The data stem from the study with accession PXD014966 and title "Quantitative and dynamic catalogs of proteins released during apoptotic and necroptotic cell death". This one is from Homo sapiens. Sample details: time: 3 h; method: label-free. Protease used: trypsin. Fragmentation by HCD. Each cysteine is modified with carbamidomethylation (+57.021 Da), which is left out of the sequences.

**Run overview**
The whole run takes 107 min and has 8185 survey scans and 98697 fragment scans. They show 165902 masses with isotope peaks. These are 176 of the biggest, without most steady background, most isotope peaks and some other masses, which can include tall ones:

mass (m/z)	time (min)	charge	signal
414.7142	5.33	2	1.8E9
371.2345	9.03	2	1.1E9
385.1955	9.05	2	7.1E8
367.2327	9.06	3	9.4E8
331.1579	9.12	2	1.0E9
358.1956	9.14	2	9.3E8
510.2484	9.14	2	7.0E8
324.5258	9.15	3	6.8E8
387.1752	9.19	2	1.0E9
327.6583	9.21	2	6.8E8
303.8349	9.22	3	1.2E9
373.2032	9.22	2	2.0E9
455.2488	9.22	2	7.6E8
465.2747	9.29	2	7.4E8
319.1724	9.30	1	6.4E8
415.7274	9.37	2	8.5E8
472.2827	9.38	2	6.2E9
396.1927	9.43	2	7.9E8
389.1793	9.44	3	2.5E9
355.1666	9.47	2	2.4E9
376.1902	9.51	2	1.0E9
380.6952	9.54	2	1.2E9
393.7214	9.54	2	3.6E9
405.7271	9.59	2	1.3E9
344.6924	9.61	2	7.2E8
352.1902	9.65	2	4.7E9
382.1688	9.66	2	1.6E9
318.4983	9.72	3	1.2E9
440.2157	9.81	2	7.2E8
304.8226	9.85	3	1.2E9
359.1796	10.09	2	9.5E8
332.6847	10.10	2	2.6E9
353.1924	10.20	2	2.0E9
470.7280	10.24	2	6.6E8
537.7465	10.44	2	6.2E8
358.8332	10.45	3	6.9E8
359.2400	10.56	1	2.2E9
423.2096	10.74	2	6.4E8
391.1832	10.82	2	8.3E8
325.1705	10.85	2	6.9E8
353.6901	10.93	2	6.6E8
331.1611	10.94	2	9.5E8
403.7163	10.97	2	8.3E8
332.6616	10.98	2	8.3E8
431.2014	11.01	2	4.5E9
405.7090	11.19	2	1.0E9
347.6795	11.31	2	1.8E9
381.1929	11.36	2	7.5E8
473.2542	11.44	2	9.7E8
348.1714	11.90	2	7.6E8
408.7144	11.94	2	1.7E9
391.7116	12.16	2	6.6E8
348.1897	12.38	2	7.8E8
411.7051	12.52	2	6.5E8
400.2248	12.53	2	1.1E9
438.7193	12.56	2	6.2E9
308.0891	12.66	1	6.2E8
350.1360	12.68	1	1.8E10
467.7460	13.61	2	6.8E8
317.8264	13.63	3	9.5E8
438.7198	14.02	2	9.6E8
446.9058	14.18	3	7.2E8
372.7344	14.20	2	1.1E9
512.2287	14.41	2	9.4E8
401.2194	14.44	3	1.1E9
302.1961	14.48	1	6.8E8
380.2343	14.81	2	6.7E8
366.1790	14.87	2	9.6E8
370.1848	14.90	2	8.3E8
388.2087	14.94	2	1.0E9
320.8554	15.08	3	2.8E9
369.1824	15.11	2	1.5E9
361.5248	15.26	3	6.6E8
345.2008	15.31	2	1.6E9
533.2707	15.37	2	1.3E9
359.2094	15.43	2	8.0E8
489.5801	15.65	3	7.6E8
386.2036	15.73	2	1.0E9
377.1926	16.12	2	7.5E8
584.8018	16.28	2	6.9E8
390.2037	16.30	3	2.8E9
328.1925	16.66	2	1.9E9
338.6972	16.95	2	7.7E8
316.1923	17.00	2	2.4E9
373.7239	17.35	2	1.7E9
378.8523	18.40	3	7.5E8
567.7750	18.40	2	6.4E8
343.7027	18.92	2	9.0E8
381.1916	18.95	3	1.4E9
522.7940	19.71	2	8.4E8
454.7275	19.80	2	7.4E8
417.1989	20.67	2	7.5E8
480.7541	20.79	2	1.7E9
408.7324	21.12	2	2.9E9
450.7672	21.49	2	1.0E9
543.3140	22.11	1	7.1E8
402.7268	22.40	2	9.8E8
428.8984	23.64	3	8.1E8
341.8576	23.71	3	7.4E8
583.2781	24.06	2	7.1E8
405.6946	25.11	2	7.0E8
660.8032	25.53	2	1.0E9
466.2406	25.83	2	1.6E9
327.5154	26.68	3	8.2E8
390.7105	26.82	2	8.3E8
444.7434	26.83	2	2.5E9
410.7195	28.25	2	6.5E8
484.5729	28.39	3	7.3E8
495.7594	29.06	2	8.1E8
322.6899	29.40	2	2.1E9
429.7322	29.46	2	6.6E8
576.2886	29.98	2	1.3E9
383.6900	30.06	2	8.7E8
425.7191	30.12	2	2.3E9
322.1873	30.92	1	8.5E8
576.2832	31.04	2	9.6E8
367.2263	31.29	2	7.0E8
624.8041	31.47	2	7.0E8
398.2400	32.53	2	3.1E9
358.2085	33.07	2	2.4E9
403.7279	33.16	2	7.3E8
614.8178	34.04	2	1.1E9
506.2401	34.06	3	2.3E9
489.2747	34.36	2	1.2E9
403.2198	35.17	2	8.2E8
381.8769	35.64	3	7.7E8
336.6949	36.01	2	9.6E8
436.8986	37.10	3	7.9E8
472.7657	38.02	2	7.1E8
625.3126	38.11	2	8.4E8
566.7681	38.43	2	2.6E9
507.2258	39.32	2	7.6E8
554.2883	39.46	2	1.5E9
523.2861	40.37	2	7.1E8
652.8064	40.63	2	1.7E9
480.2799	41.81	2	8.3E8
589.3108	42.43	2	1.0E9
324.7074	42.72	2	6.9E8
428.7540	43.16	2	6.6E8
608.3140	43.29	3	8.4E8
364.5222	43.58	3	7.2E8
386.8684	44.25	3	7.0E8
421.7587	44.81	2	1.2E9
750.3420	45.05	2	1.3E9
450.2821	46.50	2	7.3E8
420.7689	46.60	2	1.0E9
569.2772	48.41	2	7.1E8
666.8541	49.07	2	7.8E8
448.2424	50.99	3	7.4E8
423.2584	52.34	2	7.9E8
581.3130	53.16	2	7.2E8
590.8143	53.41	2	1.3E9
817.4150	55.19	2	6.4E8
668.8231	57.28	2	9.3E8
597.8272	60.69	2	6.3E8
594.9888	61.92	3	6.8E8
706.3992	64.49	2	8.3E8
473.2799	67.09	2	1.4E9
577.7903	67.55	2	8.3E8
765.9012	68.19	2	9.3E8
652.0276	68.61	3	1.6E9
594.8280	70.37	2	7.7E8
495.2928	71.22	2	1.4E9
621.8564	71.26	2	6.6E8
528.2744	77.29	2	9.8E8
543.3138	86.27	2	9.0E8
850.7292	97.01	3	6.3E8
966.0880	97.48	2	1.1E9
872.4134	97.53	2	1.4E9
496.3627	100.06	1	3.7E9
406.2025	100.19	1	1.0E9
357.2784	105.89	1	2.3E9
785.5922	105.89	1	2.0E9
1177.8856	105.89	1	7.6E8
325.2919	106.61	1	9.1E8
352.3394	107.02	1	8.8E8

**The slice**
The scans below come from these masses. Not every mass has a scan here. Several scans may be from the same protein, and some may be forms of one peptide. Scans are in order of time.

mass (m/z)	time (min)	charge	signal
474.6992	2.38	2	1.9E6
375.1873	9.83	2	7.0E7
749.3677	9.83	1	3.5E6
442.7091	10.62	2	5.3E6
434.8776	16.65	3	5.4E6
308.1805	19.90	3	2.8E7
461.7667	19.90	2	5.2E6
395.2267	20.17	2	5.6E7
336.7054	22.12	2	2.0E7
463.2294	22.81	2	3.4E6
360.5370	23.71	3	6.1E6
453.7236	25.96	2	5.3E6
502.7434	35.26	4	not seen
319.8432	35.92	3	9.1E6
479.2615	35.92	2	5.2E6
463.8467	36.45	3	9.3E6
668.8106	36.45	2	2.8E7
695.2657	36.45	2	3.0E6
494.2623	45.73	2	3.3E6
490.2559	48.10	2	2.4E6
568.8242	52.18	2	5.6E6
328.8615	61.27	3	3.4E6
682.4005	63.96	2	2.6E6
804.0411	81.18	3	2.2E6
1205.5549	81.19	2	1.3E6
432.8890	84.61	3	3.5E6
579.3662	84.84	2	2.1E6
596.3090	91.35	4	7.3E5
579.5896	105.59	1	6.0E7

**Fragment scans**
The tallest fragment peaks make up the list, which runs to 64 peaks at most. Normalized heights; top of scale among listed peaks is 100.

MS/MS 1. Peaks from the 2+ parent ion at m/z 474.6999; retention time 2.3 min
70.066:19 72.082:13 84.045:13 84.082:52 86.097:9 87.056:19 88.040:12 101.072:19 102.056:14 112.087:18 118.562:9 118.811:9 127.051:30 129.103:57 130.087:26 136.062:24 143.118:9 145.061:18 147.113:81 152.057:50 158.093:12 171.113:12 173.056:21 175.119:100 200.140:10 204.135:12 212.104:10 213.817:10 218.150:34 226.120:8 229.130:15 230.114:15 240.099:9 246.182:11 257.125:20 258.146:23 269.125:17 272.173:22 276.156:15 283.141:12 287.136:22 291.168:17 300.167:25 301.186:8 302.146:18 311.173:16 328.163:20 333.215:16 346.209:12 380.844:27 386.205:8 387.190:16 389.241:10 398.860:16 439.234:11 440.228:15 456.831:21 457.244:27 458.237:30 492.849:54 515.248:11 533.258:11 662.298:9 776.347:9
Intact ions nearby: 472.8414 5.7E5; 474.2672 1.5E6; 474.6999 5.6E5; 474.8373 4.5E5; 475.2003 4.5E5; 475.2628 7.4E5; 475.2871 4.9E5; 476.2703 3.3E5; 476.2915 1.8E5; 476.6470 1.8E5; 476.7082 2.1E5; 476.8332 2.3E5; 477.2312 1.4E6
Marked peaks: 84.045 = imm E-H2O | 84.082 = imm K-NH3 | 87.056 = imm N | 88.040 = imm D | 101.072 = imm Q | 102.056 = imm E | 129.103 = y1-H2O | 130.087 = y1-NH3 | 145.061 = a2 | 147.113 = y1 | 173.056 = b2 | 258.146 = y2-H2O | 276.156 = y2 | 386.205 = y3-H2O | 387.190 = y3-NH3 | 515.248 = y4-H2O | 533.258 = y4 | 662.298 = y5 | 776.347 = y6
Peptide call: GDNEEQEK - 99%
From: Nuclear cap-binding protein subunit 2 (NCBP2, P52298)

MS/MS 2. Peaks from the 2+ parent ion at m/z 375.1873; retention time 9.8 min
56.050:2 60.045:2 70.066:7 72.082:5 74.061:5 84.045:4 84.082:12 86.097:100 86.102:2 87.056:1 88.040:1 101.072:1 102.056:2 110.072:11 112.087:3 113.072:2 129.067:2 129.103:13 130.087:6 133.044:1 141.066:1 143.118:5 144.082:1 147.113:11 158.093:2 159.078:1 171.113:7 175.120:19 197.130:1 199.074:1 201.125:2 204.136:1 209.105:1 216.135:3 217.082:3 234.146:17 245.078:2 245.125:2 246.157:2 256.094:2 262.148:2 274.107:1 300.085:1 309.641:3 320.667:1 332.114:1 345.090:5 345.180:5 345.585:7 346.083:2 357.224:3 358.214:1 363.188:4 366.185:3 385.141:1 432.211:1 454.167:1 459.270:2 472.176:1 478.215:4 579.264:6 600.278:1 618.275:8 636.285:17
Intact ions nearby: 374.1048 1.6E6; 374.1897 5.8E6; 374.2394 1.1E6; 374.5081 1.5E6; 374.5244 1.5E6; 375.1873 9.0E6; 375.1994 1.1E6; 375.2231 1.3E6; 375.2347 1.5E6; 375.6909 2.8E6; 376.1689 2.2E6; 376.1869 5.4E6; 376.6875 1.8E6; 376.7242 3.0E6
Marked peaks: 60.045 = imm S | 74.061 = imm T | 84.045 = imm E-H2O | 84.082 = imm K-NH3 | 86.097 = imm L/I | 88.040 = imm D | 102.056 = imm E | 129.103 = y1-H2O | 130.087 = y1-NH3 | 141.066 = int. GT-H2O | 143.118 = a2 | 147.113 = y1 | 159.078 = int. GT | 171.113 = b2 | 199.074 = int. TD-H2O | 216.135 = y2-H2O | 217.082 = int. TD | 234.146 = y2 | 245.078 = int. DE | 256.094 = int. GTD-H2O | 274.107 = int. GTD | 309.641 = y6-H2O++ | 345.180 = y3-H2O | 363.188 = y3 | 366.185 = p-H2O++ | 478.215 = y4 | 579.264 = y5 | 618.275 = y6-H2O | 636.285 = y6
Peptide call: LGTDESK - 99%
From: Annexin A11 (ANXA11, P50995)

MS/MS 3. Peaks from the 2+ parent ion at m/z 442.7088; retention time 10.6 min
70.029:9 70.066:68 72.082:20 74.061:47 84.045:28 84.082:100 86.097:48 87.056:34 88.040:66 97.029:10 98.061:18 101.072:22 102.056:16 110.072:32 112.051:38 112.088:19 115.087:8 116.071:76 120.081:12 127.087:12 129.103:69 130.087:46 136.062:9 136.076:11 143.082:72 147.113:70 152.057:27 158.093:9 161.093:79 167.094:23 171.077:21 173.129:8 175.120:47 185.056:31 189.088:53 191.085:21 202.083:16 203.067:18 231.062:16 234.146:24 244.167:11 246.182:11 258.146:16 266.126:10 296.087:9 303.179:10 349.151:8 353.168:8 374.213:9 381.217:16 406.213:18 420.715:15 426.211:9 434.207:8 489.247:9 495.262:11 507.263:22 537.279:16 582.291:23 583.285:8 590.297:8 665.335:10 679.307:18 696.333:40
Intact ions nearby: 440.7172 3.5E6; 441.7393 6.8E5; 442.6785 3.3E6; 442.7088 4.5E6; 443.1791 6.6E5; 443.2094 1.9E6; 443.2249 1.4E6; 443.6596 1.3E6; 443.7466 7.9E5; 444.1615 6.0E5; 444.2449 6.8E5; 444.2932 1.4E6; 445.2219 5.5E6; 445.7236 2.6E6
Marked peaks: 74.061 = imm T | 84.082 = imm K-NH3 | 87.056 = imm N | 120.081 = imm F | 129.103 = y1-H2O | 130.087 = y1-NH3 | 147.113 = y1 | 161.093 = a2 | 171.077 = b2-H2O | 189.088 = b2 | 234.146 = y2 | 349.151 = int. SNF | 381.217 = y3 | 495.262 = y4 | 582.291 = y5 | 679.307 = y6-NH3 | 696.333 = y6
Peptide call: STNSNFSK - 99%
From: Chromodomain Y-like protein (CDYL, Q9Y232)

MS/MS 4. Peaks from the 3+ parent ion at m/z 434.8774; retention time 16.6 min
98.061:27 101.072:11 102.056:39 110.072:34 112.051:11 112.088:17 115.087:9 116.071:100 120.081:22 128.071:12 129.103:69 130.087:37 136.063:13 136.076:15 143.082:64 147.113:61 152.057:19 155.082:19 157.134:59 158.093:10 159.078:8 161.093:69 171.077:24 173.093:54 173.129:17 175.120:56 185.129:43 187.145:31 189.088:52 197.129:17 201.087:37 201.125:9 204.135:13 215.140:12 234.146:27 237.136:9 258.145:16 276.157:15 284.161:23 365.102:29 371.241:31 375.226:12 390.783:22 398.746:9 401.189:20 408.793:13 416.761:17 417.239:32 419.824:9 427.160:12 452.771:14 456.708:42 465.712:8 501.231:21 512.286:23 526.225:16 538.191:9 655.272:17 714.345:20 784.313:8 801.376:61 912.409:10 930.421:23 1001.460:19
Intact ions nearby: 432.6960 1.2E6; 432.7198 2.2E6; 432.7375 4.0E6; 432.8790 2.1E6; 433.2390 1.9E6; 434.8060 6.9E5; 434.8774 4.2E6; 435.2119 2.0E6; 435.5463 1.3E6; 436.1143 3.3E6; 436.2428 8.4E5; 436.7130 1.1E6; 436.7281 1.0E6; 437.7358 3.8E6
Marked peaks: 102.056 = imm E | 110.072 = imm H | 129.103 = y1-H2O | 130.087 = y1-NH3 | 147.113 = y1 | 161.093 = a2 | 171.077 = b2-H2O | 189.088 = b2 | 258.145 = y2-H2O | 276.157 = y2 | 284.161 = b3-H2O | 375.226 = y3 | 401.189 = y7++ | 427.160 = int. SSDH | 456.708 = y8-H2O++ | 465.712 = y8++ | 501.231 = y9++ | 512.286 = y4 | 714.345 = y6 | 801.376 = y7 | 912.409 = y8-H2O | 930.421 = y8 | 1001.460 = y9
Peptide call: STLAESSDHVEK - 99%
From: Integrator complex assembly factor BRAT1 (BRAT1, Q6PJG6)

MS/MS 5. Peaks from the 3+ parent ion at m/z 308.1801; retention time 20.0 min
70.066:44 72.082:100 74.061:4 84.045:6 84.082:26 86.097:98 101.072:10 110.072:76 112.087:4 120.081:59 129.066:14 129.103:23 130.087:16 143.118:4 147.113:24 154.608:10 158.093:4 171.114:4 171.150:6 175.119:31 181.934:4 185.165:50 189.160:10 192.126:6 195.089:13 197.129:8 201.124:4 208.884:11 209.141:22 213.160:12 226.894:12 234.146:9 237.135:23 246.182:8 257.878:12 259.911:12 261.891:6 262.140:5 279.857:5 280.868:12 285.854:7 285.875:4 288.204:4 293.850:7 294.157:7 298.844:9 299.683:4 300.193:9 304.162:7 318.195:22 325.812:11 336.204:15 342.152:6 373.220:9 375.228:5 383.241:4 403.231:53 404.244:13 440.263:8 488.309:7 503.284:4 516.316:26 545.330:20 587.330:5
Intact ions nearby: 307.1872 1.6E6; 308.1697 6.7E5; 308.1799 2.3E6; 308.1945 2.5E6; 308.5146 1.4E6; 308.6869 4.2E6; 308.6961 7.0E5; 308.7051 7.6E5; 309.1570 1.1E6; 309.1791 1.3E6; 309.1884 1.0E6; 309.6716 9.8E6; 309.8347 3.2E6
Marked peaks: 72.082 = imm V | 74.061 = y1++ | 84.082 = imm K-NH3 | 110.072 = imm H | 120.081 = imm F | 129.103 = y1-H2O | 130.087 = y1-NH3 | 147.113 = y1 | 192.126 = y3++ | 209.141 = a2 | 237.135 = b2 | 246.182 = y2 | 294.157 = int. GHV | 318.195 = b3-H2O | 336.204 = b3 | 383.241 = y3 | 440.263 = y4 | 587.330 = y5
Peptide call: HVVFGHVK - 99%
From: Peptidyl-prolyl cis-trans isomerase F, mitochondrial (PPIF, P30405)

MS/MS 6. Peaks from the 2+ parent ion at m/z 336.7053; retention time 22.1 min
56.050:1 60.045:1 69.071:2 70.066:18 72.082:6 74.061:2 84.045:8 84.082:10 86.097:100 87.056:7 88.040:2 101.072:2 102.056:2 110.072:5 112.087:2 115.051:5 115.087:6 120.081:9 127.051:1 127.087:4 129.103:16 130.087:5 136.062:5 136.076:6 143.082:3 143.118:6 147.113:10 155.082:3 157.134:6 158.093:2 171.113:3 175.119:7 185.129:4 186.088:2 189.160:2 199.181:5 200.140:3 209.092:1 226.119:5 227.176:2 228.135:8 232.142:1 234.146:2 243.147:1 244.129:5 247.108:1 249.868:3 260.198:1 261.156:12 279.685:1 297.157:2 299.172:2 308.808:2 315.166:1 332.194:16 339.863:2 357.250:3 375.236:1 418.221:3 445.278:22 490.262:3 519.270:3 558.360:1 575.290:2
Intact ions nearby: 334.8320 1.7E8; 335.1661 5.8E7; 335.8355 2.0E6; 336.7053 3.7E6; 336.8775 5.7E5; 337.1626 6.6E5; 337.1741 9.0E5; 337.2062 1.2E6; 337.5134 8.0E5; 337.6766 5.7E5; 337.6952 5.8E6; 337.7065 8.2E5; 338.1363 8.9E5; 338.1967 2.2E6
Marked peaks: 84.082 = imm K-NH3 | 86.097 = imm L/I | 87.056 = a2 | 115.051 = b2 | 129.103 = y1-H2O | 130.087 = y1-NH3 | 143.118 = int. GI-CO | 147.113 = y1 | 157.134 = int. LA-CO | 158.093 = int. AN-CO | 171.113 = int. GI | 185.129 = int. LA | 186.088 = int. AN | 199.181 = int. IL-CO | 200.140 = a3 | 227.176 = int. IL | 228.135 = b3 | 243.147 = y2-H2O | 244.129 = y2-NH3 | 261.156 = y2 | 279.685 = y5++ | 299.172 = int. LAN | 315.166 = y3-NH3 | 332.194 = y3 | 445.278 = y4 | 558.360 = y5
Peptide call: GGILANK - 80% or another sequence or form - 20%
From: Prolyl endopeptidase (PREP, P48147), if the peptide is right

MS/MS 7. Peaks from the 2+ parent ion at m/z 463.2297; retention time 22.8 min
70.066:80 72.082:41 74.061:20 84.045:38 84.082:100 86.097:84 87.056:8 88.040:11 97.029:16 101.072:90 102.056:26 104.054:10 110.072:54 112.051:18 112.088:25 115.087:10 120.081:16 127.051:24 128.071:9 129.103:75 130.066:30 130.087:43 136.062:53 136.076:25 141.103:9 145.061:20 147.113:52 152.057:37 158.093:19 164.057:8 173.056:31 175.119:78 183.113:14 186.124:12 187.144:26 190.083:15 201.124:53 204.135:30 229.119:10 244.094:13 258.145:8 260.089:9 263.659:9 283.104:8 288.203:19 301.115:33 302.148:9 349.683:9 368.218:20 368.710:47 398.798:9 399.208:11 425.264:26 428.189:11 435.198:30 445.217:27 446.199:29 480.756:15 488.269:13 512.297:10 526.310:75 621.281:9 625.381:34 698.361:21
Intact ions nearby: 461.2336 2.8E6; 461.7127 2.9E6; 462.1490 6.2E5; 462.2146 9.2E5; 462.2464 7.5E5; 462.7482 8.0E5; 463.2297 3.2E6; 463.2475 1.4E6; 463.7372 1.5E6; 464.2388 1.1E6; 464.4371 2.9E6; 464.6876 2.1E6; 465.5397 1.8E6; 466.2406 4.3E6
Marked peaks: 74.061 = imm T | 84.082 = imm K-NH3 | 88.040 = imm D | 112.088 = imm R-NH3 | 129.103 = y1-H2O | 130.087 = y1-NH3 | 136.076 = imm Y | 147.113 = y1 | 186.124 = y2-H2O | 204.135 = y2 | 435.198 = b3 | 621.281 = b4
Peptide call: RYDWTGK - 90%
From: Frataxin, mitochondrial (FXN, Q16595)

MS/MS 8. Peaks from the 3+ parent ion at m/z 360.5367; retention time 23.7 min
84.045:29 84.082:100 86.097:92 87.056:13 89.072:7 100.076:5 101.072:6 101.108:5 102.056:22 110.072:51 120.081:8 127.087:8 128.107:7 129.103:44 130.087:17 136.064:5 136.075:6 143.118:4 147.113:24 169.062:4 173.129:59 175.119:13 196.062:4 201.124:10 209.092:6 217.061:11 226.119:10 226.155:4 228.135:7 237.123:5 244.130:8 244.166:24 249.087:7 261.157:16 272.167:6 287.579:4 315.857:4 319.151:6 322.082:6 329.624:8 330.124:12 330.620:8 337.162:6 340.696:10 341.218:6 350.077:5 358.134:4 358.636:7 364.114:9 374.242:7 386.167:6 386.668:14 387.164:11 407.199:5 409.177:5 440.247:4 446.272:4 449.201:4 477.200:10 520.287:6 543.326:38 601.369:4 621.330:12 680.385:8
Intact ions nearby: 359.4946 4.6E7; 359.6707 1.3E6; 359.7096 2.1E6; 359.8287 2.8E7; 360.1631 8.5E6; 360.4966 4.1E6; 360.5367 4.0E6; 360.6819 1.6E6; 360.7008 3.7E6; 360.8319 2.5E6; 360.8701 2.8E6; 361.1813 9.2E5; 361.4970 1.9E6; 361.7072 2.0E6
Marked peaks: 84.045 = imm Q-NH3 | 86.097 = imm L/I | 101.072 = imm Q | 110.072 = imm H | 173.129 = a2 | 175.119 = y1 | 201.124 = b2 | 244.166 = a3 | 272.167 = y5++ | 337.162 = int. AQH | 340.696 = y6++ | 440.247 = y8++ | 446.272 = y4 | 543.326 = y5 | 680.385 = y6
Peptide call: SLAQHPSALR - 98%
From: Integrator complex assembly factor BRAT1 (BRAT1, Q6PJG6)

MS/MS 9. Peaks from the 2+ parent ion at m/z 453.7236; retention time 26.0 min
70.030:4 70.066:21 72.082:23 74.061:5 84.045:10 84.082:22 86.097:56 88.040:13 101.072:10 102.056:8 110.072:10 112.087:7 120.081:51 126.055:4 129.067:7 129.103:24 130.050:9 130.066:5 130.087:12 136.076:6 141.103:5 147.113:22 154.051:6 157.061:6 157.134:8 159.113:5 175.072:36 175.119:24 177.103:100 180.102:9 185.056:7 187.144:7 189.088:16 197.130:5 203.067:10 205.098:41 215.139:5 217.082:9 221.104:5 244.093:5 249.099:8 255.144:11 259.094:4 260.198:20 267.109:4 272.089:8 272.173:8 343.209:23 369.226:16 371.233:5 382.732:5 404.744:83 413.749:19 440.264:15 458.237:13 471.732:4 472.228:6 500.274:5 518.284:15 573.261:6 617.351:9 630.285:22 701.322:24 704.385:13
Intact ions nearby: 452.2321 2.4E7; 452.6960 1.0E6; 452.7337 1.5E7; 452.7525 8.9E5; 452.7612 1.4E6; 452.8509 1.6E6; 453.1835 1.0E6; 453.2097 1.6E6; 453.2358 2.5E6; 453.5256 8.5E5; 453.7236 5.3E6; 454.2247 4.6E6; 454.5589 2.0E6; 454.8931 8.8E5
Marked peaks: 72.082 = imm V | 84.045 = imm E-H2O | 84.082 = imm K-NH3 | 86.097 = imm L/I | 88.040 = a1 | 102.056 = imm E | 129.103 = y1-H2O | 130.087 = y1-NH3 | 147.113 = y1 | 175.072 = a2 | 185.056 = b2-H2O | 203.067 = b2 | 260.198 = y2 | 272.089 = b3-H2O | 371.233 = y3-H2O | 500.274 = y4-H2O | 518.284 = y4 | 617.351 = y5 | 704.385 = y6
Peptide call: DSSVEELK - 99%
From: RNA polymerase II-associated protein 3 (RPAP3, Q9H6T3)

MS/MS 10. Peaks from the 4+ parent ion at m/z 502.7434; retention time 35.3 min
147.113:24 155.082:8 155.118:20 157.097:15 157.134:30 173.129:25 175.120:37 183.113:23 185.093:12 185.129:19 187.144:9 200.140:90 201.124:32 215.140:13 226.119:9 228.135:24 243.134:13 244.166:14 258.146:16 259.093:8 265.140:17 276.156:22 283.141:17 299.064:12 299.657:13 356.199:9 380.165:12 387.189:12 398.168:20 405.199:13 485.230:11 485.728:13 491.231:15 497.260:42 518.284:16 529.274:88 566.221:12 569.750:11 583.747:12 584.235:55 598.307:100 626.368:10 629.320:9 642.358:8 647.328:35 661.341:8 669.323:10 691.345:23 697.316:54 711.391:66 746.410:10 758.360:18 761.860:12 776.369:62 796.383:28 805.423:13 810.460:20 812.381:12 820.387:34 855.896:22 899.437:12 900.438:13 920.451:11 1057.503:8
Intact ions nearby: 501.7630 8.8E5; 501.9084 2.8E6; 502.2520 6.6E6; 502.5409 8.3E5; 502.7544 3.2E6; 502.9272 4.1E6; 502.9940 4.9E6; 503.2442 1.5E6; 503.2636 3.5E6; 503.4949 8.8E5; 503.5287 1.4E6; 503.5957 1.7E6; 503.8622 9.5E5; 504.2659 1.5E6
Marked peaks: 173.129 = a2 | 175.120 = y1 | 183.113 = b2-H2O | 201.124 = b2 | 265.140 = y4++ | 529.274 = y4 | 642.358 = y5 | 761.860 = y13++ | 805.423 = y6 | 812.381 = y14++ | 855.896 = y15++ | 920.451 = y7 | 1057.503 = y8
Peptide call: LSPSTSGPHSHDYLPQER - 99%
From: Helicase MOV-10 (MOV10, Q9HCE1)

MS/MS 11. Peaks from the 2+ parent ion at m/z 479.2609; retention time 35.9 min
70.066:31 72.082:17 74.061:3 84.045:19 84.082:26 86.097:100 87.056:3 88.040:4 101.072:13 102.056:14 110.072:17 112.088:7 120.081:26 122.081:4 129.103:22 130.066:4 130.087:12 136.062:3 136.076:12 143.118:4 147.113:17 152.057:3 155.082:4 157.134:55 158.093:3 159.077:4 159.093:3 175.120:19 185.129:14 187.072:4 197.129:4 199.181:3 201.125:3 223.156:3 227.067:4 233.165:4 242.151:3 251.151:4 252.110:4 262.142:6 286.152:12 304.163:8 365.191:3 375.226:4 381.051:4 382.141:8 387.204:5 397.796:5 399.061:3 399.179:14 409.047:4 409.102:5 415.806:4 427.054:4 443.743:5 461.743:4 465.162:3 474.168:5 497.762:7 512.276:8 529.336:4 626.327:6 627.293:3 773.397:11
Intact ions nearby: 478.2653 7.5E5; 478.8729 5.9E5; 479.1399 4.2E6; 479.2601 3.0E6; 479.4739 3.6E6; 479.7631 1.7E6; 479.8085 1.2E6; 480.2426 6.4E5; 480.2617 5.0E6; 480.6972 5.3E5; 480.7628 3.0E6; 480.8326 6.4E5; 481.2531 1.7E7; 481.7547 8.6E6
Marked peaks: 84.082 = imm K-NH3 | 86.097 = imm L/I | 87.056 = imm N | 88.040 = imm D | 110.072 = imm H | 120.081 = imm F | 129.103 = y1-H2O | 130.087 = y1-NH3 | 147.113 = y1 | 157.134 = a2 | 185.129 = b2 | 223.156 = int. HI-CO | 251.151 = int. HI | 252.110 = int. NH | 262.142 = y2 | 375.226 = y3 | 387.204 = y6++ | 399.179 = int. FNH | 443.743 = y7++ | 626.327 = y5 | 773.397 = y6
Peptide call: ALFNHIDK - 99%
From: RNA polymerase II-associated protein 3 (RPAP3, Q9H6T3)

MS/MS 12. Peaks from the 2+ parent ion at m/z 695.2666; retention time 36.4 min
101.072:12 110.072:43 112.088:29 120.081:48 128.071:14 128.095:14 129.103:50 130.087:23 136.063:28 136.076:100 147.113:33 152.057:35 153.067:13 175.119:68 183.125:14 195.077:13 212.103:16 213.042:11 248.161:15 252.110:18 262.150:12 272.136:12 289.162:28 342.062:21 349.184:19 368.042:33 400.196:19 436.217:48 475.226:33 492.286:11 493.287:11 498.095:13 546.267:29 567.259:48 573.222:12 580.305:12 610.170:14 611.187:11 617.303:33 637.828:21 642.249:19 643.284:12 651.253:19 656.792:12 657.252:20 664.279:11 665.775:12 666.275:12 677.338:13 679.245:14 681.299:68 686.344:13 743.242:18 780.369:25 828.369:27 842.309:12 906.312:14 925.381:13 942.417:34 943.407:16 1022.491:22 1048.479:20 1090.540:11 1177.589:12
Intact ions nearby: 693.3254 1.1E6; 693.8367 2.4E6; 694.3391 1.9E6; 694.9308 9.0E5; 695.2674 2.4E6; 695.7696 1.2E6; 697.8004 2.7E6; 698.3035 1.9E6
Marked peaks: 101.072 = imm Q | 112.088 = imm R-NH3 | 136.076 = imm Y | 175.119 = y1 | 272.136 = y2-NH3 | 289.162 = y2 | 368.042 = b3 | 400.196 = y3-H2O | 475.226 = y4 | 546.267 = y5 | 610.170 = b5 | 617.303 = y6 | 780.369 = y7 | 1022.491 = y9
Peptide call: DAQELYAAGENR, carrying an iron(III) ion in place of three protons (+52.911 Da) at an undetermined site - 90%
From: Annexin A11 (ANXA11, P50995)

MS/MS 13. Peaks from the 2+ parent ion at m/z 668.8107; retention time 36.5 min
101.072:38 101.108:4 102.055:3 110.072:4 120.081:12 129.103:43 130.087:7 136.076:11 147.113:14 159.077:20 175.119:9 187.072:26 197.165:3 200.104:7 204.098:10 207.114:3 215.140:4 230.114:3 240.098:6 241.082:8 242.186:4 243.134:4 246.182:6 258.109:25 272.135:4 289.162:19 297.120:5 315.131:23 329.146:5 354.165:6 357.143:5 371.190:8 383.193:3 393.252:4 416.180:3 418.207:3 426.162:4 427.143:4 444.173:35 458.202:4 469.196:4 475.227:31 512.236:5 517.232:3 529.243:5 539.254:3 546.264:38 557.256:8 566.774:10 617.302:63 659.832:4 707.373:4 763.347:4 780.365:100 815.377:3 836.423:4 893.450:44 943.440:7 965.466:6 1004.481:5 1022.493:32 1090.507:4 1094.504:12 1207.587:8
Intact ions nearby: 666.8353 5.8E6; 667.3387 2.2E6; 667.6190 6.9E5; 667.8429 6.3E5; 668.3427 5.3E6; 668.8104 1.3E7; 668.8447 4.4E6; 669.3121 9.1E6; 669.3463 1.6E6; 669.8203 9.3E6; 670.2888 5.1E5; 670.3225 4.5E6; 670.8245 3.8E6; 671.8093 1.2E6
Against scan 12, this peptide measures about 52.91 Da lighter. The peaks in common include that scan's y1, y2, y4, y5, y6, y7 and y9. Shifted by that mass: that scan's b3 to 315.131, b5 to 557.256.
Marked peaks: 101.072 = imm Q | 102.055 = imm E | 136.076 = imm Y | 159.077 = a2 | 175.119 = y1 | 187.072 = b2 | 200.104 = int. AQ | 215.140 = int. EL-CO | 230.114 = int. QE-CO | 240.098 = int. QE-H2O | 243.134 = int. EL | 258.109 = int. QE | 272.135 = y2-NH3 | 289.162 = y2 | 297.120 = b3-H2O | 315.131 = b3 | 329.146 = int. AQE | 416.180 = a4 | 418.207 = y3 | 426.162 = b4-H2O | 427.143 = b4-NH3 | 444.173 = b4 | 458.202 = y4-NH3 | 475.227 = y4 | 529.243 = y5-NH3 | 546.264 = y5 | 557.256 = b5 | 566.774 = y10-H2O++ | 617.302 = y6 | 780.365 = y7 | 893.450 = y8 | 1004.481 = y9-H2O | 1022.493 = y9
Peptide call: DAQELYAAGENR - 99%
From: Annexin A11 (ANXA11, P50995)
Looks chimeric with: KLEEEGEQFVK/2 at m/z 668.34, with 147.113 = y1 | 242.186 = b2 | 246.182 = y2 | 393.252 = y3 | 707.373 = y6 | 815.377 = b7 | 836.423 = y7 | 943.440 = b8 | 965.466 = y8 | 1090.507 = b9 | 1094.504 = y9 | 1207.587 = y10

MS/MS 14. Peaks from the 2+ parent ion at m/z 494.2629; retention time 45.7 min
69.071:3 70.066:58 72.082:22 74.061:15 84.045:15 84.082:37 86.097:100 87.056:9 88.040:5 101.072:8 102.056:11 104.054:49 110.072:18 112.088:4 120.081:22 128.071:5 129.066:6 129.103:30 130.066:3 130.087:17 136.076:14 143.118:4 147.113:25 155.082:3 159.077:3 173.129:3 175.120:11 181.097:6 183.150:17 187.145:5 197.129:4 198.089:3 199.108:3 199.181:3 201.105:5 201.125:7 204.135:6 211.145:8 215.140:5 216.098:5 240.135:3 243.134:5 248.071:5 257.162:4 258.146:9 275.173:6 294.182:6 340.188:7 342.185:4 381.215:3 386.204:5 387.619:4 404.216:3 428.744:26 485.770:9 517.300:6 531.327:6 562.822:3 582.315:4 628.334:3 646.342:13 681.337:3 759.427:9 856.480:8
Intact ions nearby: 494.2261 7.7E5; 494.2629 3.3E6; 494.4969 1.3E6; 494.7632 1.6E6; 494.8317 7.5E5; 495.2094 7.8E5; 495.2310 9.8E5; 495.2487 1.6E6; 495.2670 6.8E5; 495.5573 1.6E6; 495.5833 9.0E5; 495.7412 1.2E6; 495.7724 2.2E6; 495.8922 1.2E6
Marked peaks: 70.066 = imm P | 84.045 = imm E-H2O | 84.082 = imm K-NH3 | 86.097 = imm L/I | 101.072 = imm Q | 102.056 = imm E | 104.054 = imm M | 129.103 = y1-H2O | 130.087 = y1-NH3 | 147.113 = y1 | 183.150 = int. PI-CO | 201.105 = a2 | 211.145 = int. PI | 215.140 = int. IE-CO | 243.134 = int. IE | 257.162 = y2-H2O | 258.146 = y2-NH3 | 275.173 = y2 | 340.188 = int. PIE | 342.185 = b3 | 386.204 = y3-H2O | 404.216 = y3 | 428.744 = y7++ | 517.300 = y4 | 582.315 = int. PIEIE | 628.334 = y5-H2O | 646.342 = y5 | 759.427 = y6 | 856.480 = y7
Peptide call: MPIEIEQK - 99%
From: RNA polymerase II-associated protein 3 (RPAP3, Q9H6T3)

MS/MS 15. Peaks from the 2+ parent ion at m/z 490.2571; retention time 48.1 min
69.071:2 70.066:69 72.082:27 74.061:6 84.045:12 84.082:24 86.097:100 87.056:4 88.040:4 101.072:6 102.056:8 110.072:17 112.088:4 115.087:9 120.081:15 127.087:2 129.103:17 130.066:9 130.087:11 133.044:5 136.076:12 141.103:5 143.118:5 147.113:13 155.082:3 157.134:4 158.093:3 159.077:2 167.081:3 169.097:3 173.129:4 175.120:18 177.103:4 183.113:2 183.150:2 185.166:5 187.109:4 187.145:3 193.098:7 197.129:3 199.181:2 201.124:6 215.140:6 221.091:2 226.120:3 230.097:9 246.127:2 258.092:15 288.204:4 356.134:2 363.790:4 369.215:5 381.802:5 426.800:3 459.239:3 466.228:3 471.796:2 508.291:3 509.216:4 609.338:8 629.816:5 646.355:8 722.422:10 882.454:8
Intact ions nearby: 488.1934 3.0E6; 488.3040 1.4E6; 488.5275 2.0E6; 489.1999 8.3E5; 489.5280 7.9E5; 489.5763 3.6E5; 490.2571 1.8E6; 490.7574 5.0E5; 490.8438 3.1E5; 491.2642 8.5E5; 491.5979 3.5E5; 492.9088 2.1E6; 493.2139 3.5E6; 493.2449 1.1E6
Marked peaks: 70.066 = imm P | 74.061 = imm T | 86.097 = imm L/I | 112.088 = imm R-NH3 | 133.044 = imm C(cam) | 136.076 = imm Y | 158.093 = y1-NH3 | 175.120 = y1 | 187.145 = int. IT-CO | 193.098 = int. YG-CO | 197.129 = int. IT-H2O | 215.140 = int. IT | 221.091 = int. YG | 230.097 = a2 | 258.092 = b2 | 288.204 = y2 | 508.291 = y4 | 609.338 = y5 | 722.422 = y6 | 882.454 = y7
Peptide call: PCITYGLR - 99%
From: Cytosolic non-specific dipeptidase (CNDP2, Q96KP4)

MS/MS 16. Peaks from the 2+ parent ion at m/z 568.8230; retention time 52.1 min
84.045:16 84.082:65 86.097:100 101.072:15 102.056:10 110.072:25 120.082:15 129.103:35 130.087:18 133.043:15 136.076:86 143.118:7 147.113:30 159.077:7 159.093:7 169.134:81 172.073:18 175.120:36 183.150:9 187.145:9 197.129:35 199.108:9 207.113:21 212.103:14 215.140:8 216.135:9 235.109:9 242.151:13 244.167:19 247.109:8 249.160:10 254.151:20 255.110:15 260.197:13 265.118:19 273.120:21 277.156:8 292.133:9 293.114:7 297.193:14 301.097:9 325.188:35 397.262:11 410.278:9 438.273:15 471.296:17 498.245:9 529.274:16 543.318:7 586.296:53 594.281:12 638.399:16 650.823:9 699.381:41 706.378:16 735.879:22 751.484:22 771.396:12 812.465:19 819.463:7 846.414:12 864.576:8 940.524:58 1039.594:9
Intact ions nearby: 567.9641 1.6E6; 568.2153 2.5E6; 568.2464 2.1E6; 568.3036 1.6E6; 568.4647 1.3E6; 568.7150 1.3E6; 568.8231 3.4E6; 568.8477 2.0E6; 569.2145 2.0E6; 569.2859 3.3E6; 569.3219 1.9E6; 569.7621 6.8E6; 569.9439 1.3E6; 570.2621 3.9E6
Marked peaks: 84.045 = imm E-H2O | 86.097 = imm L/I | 102.056 = imm E | 169.134 = a2 | 175.120 = y1 | 197.129 = b2 | 212.103 = int. GPG | 242.151 = int. GAL | 254.151 = b3 | 297.193 = a4 | 325.188 = b4 | 410.278 = a5 | 438.273 = b5 | 529.274 = y5 | 586.296 = y6 | 699.381 = y7 | 812.465 = y8 | 940.524 = y10 | 1039.594 = y11
Peptide call: PVGALLGPGAER - 99%
From: Chromodomain Y-like protein (CDYL, Q9Y232)

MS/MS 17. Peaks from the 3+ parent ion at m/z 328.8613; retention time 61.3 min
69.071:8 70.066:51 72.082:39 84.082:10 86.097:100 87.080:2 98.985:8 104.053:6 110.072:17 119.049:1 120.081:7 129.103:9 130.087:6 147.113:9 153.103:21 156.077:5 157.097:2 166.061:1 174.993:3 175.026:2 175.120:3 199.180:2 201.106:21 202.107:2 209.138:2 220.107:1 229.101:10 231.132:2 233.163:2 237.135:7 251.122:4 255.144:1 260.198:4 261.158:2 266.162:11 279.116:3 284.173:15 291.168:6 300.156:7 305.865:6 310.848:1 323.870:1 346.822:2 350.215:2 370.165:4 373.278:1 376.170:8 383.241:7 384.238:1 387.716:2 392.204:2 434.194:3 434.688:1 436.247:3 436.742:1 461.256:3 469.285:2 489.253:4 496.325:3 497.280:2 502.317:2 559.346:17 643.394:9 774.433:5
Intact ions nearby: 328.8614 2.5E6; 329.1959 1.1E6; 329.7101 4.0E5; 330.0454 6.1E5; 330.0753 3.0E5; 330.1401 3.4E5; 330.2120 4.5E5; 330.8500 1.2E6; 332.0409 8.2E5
Marked peaks: 70.066 = imm P | 72.082 = imm V | 84.082 = imm K-NH3 | 86.097 = imm L/I | 104.053 = imm M | 110.072 = imm H | 120.081 = imm F | 129.103 = y1-H2O | 130.087 = y1-NH3 | 147.113 = y1 | 201.106 = int. PM-CO | 209.138 = int. VH-CO | 229.101 = int. PM | 233.163 = int. FI-CO | 237.135 = int. VH | 251.122 = int. MF-CO | 261.158 = int. FI | 266.162 = y2-H2O | 279.116 = int. MF | 284.173 = y2 | 291.168 = y7+++ | 376.170 = int. PMF | 383.241 = y3 | 387.716 = y6++ | 392.204 = int. MFI | 436.247 = y7++ | 461.256 = a4 | 489.253 = b4 | 496.325 = y4 | 643.394 = y5 | 774.433 = y6
Peptide call: IPMFIVHK - 99%
From: Prolyl endopeptidase (PREP, P48147)

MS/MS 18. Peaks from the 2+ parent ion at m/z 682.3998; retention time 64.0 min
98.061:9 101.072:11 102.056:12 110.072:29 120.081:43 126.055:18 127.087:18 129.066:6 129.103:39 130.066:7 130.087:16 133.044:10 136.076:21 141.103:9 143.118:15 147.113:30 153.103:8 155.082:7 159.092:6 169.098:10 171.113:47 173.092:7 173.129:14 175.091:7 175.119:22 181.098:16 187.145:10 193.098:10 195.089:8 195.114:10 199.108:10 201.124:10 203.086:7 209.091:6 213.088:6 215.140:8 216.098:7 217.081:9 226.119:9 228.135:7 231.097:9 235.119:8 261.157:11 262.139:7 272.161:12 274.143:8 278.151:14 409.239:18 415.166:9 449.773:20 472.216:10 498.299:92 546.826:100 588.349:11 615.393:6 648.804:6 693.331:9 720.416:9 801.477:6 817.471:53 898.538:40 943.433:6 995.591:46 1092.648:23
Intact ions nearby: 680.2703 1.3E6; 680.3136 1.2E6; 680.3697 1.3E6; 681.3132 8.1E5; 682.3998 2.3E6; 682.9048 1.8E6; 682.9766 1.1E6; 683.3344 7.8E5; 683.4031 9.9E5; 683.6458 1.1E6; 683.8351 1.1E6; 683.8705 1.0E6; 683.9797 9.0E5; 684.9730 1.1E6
Marked peaks: 101.072 = imm Q | 129.103 = y1-H2O | 130.087 = y1-NH3 | 143.118 = a2 | 147.113 = y1 | 153.103 = b2-H2O | 155.082 = int. AT-H2O | 171.113 = b2 | 173.092 = int. AT | 181.098 = int. TP-H2O | 195.114 = int. PP | 199.108 = int. TP | 228.135 = int. LN | 261.157 = y2 | 272.161 = b3 | 449.773 = y8++ | 498.299 = y9++ | 546.826 = y10++ | 588.349 = y11-H2O++ | 898.538 = y8 | 995.591 = y9 | 1092.648 = y10
Peptide call: VATPPPSVLQLNK - 99%
From: Tensin-3 (TNS3, Q68CZ2)

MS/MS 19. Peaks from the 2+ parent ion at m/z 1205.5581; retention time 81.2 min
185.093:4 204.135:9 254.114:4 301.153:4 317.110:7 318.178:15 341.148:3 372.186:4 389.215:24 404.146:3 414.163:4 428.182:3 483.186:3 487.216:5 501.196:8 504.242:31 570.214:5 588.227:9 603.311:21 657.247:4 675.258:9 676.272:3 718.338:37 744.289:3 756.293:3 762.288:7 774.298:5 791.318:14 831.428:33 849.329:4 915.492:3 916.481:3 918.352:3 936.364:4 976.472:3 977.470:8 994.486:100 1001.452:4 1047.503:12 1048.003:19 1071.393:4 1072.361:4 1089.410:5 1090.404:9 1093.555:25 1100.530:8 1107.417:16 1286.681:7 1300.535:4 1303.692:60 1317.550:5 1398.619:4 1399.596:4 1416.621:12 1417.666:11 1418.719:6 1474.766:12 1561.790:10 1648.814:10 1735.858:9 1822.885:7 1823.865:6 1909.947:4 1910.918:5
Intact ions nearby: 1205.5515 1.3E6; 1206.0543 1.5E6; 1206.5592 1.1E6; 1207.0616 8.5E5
Marked peaks: 185.093 = int. PS | 204.135 = y2 | 301.153 = y3-NH3 | 317.110 = b4 | 318.178 = y3 | 372.186 = y4-NH3 | 389.215 = y4 | 414.163 = b5 | 483.186 = b6-H2O | 487.216 = y5-NH3 | 501.196 = b6 | 504.242 = y5 | 570.214 = b7-H2O | 588.227 = b7 | 603.311 = y6 | 657.247 = b8-H2O | 675.258 = b8 | 718.338 = y7 | 744.289 = b9-H2O | 762.288 = b9 | 831.428 = y8 | 849.329 = b10 | 918.352 = b11-H2O | 936.364 = b11 | 976.472 = y9-H2O | 977.470 = y9-NH3 | 994.486 = y9 | 1047.503 = y21++ | 1048.003 = y21++ M+1 | 1089.410 = b13-H2O | 1090.404 = b13-NH3 | 1093.555 = y10 | 1107.417 = b13 | 1300.535 = b15-NH3 | 1303.692 = y12 | 1317.550 = b15 | 1398.619 = b16-H2O | 1399.596 = b16-NH3 | 1416.621 = b16 | 1474.766 = y14 | 1561.790 = y15 | 1648.814 = y16 | 1735.858 = y17 | 1822.885 = y18
Peptide call: GSGDPSSSSSSGNPLVYLDVDANGK - 99%
From: Peptidyl-prolyl cis-trans isomerase F, mitochondrial (PPIF, P30405)

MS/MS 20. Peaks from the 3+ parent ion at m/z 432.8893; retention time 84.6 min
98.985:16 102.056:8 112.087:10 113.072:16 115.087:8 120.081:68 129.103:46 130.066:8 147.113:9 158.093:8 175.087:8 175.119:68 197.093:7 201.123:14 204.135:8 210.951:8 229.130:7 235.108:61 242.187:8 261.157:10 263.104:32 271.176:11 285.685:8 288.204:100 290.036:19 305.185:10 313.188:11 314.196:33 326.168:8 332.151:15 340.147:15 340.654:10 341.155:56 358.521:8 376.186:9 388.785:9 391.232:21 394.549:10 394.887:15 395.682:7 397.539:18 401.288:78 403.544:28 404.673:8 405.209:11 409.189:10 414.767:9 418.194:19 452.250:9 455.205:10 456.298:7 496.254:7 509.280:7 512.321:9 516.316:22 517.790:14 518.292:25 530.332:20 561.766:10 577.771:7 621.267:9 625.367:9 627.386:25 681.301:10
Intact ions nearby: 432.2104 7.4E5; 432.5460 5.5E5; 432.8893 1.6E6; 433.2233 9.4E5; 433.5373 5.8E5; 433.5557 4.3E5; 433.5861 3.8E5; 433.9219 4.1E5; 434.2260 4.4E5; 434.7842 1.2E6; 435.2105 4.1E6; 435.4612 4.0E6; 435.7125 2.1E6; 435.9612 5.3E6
Marked peaks: nothing assigned
Peptide call: unidentified

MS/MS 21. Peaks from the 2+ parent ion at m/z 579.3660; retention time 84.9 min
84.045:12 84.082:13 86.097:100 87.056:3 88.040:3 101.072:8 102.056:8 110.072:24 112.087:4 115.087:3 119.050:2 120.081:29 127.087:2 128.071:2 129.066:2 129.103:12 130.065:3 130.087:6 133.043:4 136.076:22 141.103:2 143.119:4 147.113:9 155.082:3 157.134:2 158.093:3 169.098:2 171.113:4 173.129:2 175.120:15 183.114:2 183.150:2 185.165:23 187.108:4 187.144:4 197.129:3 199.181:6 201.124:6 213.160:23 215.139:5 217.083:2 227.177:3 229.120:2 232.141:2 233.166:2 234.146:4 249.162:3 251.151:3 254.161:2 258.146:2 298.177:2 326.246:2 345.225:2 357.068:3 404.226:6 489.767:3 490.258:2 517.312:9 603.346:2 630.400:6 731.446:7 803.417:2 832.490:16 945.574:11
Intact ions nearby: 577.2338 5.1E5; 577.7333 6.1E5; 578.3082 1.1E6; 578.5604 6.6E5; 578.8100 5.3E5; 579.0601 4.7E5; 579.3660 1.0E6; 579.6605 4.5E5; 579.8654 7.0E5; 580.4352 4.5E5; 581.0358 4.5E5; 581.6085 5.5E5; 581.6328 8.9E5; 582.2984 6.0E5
Marked peaks: 86.097 = imm L/I | 101.072 = int. AG-CO | 112.087 = imm R-NH3 | 129.066 = int. AG | 158.093 = y1-NH3 | 175.120 = y1 | 185.165 = a2 | 187.144 = int. IT-CO | 197.129 = int. IT-H2O | 199.181 = int. LI-CO | 213.160 = b2 | 215.139 = int. IT | 227.177 = int. LI | 232.141 = y2 | 326.246 = b3 | 404.226 = y4 | 517.312 = y5 | 630.400 = y6 | 731.446 = y7 | 832.490 = y8 | 945.574 = y9
Peptide call: VLITTLITAGR - 99%
From: Helicase MOV-10 (MOV10, Q9HCE1)

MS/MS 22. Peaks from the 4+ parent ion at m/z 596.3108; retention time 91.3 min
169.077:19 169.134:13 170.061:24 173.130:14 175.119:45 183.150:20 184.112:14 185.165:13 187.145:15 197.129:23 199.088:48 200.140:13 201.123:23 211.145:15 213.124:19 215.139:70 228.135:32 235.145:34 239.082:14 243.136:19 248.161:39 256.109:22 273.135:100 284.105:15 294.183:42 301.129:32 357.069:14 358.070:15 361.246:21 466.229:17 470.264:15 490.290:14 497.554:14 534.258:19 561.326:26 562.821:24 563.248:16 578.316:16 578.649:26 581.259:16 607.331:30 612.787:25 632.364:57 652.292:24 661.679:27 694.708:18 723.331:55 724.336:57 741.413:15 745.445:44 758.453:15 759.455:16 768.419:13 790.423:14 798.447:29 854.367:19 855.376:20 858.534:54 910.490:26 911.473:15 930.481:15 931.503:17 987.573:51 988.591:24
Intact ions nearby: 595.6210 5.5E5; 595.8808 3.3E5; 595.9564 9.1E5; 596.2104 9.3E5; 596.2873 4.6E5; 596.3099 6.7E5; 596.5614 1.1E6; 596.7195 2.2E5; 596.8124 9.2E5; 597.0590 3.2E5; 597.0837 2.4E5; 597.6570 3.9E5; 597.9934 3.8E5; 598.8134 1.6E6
Marked peaks: 248.161 = y2 | 273.135 = a2 | 284.105 = b2-NH3 | 301.129 = b2 | 361.246 = y3 | 490.290 = y4 | 561.326 = y5 | 562.821 = y10++ | 578.316 = y16+++ | 578.649 = y16+++ M+1 | 607.331 = y17+++ | 632.364 = y6 | 661.679 = y18+++ | 694.708 = y19+++ | 745.445 = y7 | 798.447 = y15++ | 858.534 = y8 | 910.490 = y17++ | 987.573 = y9
Peptide call: NWVYSHDGVSLHELLAAELTK - 99%
From: Frataxin, mitochondrial (FXN, Q16595)
Looks chimeric with: LNLEAINYMAADGDFK/3 at m/z 595.62, with 228.135 = b2 | 294.183 = y2 | 466.229 = y4 | 470.264 = b4 | 581.259 = y5 | 652.292 = y6 | 723.331 = y7

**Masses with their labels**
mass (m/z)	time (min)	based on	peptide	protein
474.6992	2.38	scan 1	GDNEEQEK	NCBP2
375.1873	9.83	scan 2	LGTDESK	ANXA11
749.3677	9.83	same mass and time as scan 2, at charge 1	LGTDESK	ANXA11
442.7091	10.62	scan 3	STNSNFSK	CDYL
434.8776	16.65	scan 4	STLAESSDHVEK	BRAT1
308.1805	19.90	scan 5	HVVFGHVK	PPIF
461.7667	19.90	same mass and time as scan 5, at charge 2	HVVFGHVK	PPIF
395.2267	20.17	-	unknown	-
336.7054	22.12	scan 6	GGILANK (uncertain)	PREP, if the peptide is right
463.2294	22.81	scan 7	RYDWTGK	FXN
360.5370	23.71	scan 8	SLAQHPSALR	BRAT1
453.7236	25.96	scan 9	DSSVEELK	RPAP3
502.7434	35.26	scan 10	LSPSTSGPHSHDYLPQER	MOV10
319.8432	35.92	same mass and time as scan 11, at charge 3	ALFNHIDK	RPAP3
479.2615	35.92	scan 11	ALFNHIDK	RPAP3
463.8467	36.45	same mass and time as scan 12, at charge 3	DAQELYAAGENR, carrying an iron(III) ion in place of three protons (+52.911 Da) at an undetermined site	ANXA11
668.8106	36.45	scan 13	DAQELYAAGENR	ANXA11
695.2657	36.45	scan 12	DAQELYAAGENR and an iron(III) ion in place of three protons (+52.911 Da), position not fixed by the fragments	ANXA11
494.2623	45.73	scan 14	MPIEIEQK	RPAP3
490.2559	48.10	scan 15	PCITYGLR	CNDP2
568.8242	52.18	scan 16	PVGALLGPGAER	CDYL
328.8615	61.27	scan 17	IPMFIVHK	PREP
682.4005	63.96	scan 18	VATPPPSVLQLNK	TNS3
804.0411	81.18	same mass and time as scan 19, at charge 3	GSGDPSSSSSSGNPLVYLDVDANGK	PPIF
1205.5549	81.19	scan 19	GSGDPSSSSSSGNPLVYLDVDANGK	PPIF
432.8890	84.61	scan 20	unknown	-
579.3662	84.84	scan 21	VLITTLITAGR	MOV10
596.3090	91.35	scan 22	NWVYSHDGVSLHELLAAELTK	FXN
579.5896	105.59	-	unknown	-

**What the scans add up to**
- Scans 2, 12 and 13: 2 peptides of Annexin A11 (ANXA11, P50995). These scans cover residues 360-378 of its 505 residues.
- Scans 3 and 16: 2 peptides of Chromodomain Y-like protein (CDYL, Q9Y232). These scans cover residues 140-147 and 240-251 of its 598 residues.
- Scans 4 and 8: 2 peptides of Integrator complex assembly factor BRAT1 (BRAT1, Q6PJG6). These scans cover residues 129-138 and 786-797 of its 821 residues.
- Scans 5 and 19: 2 peptides of Peptidyl-prolyl cis-trans isomerase F, mitochondrial (PPIF, P30405). These scans cover residues 33-57 and 168-175 of its 207 residues.
- Scans 7 and 22: 2 peptides of Frataxin, mitochondrial (FXN, Q16595). These scans cover residues 165-192 of its 210 residues.
- Scans 9, 11 and 14: 3 peptides of RNA polymerase II-associated protein 3 (RPAP3, Q9H6T3). These scans cover residues 526-533, 641-648 and 653-660 of its 665 residues.
- Scans 10 and 21: 2 peptides of Helicase MOV-10 (MOV10, Q9HCE1). These scans cover residues 618-628 and 968-985 of its 1003 residues.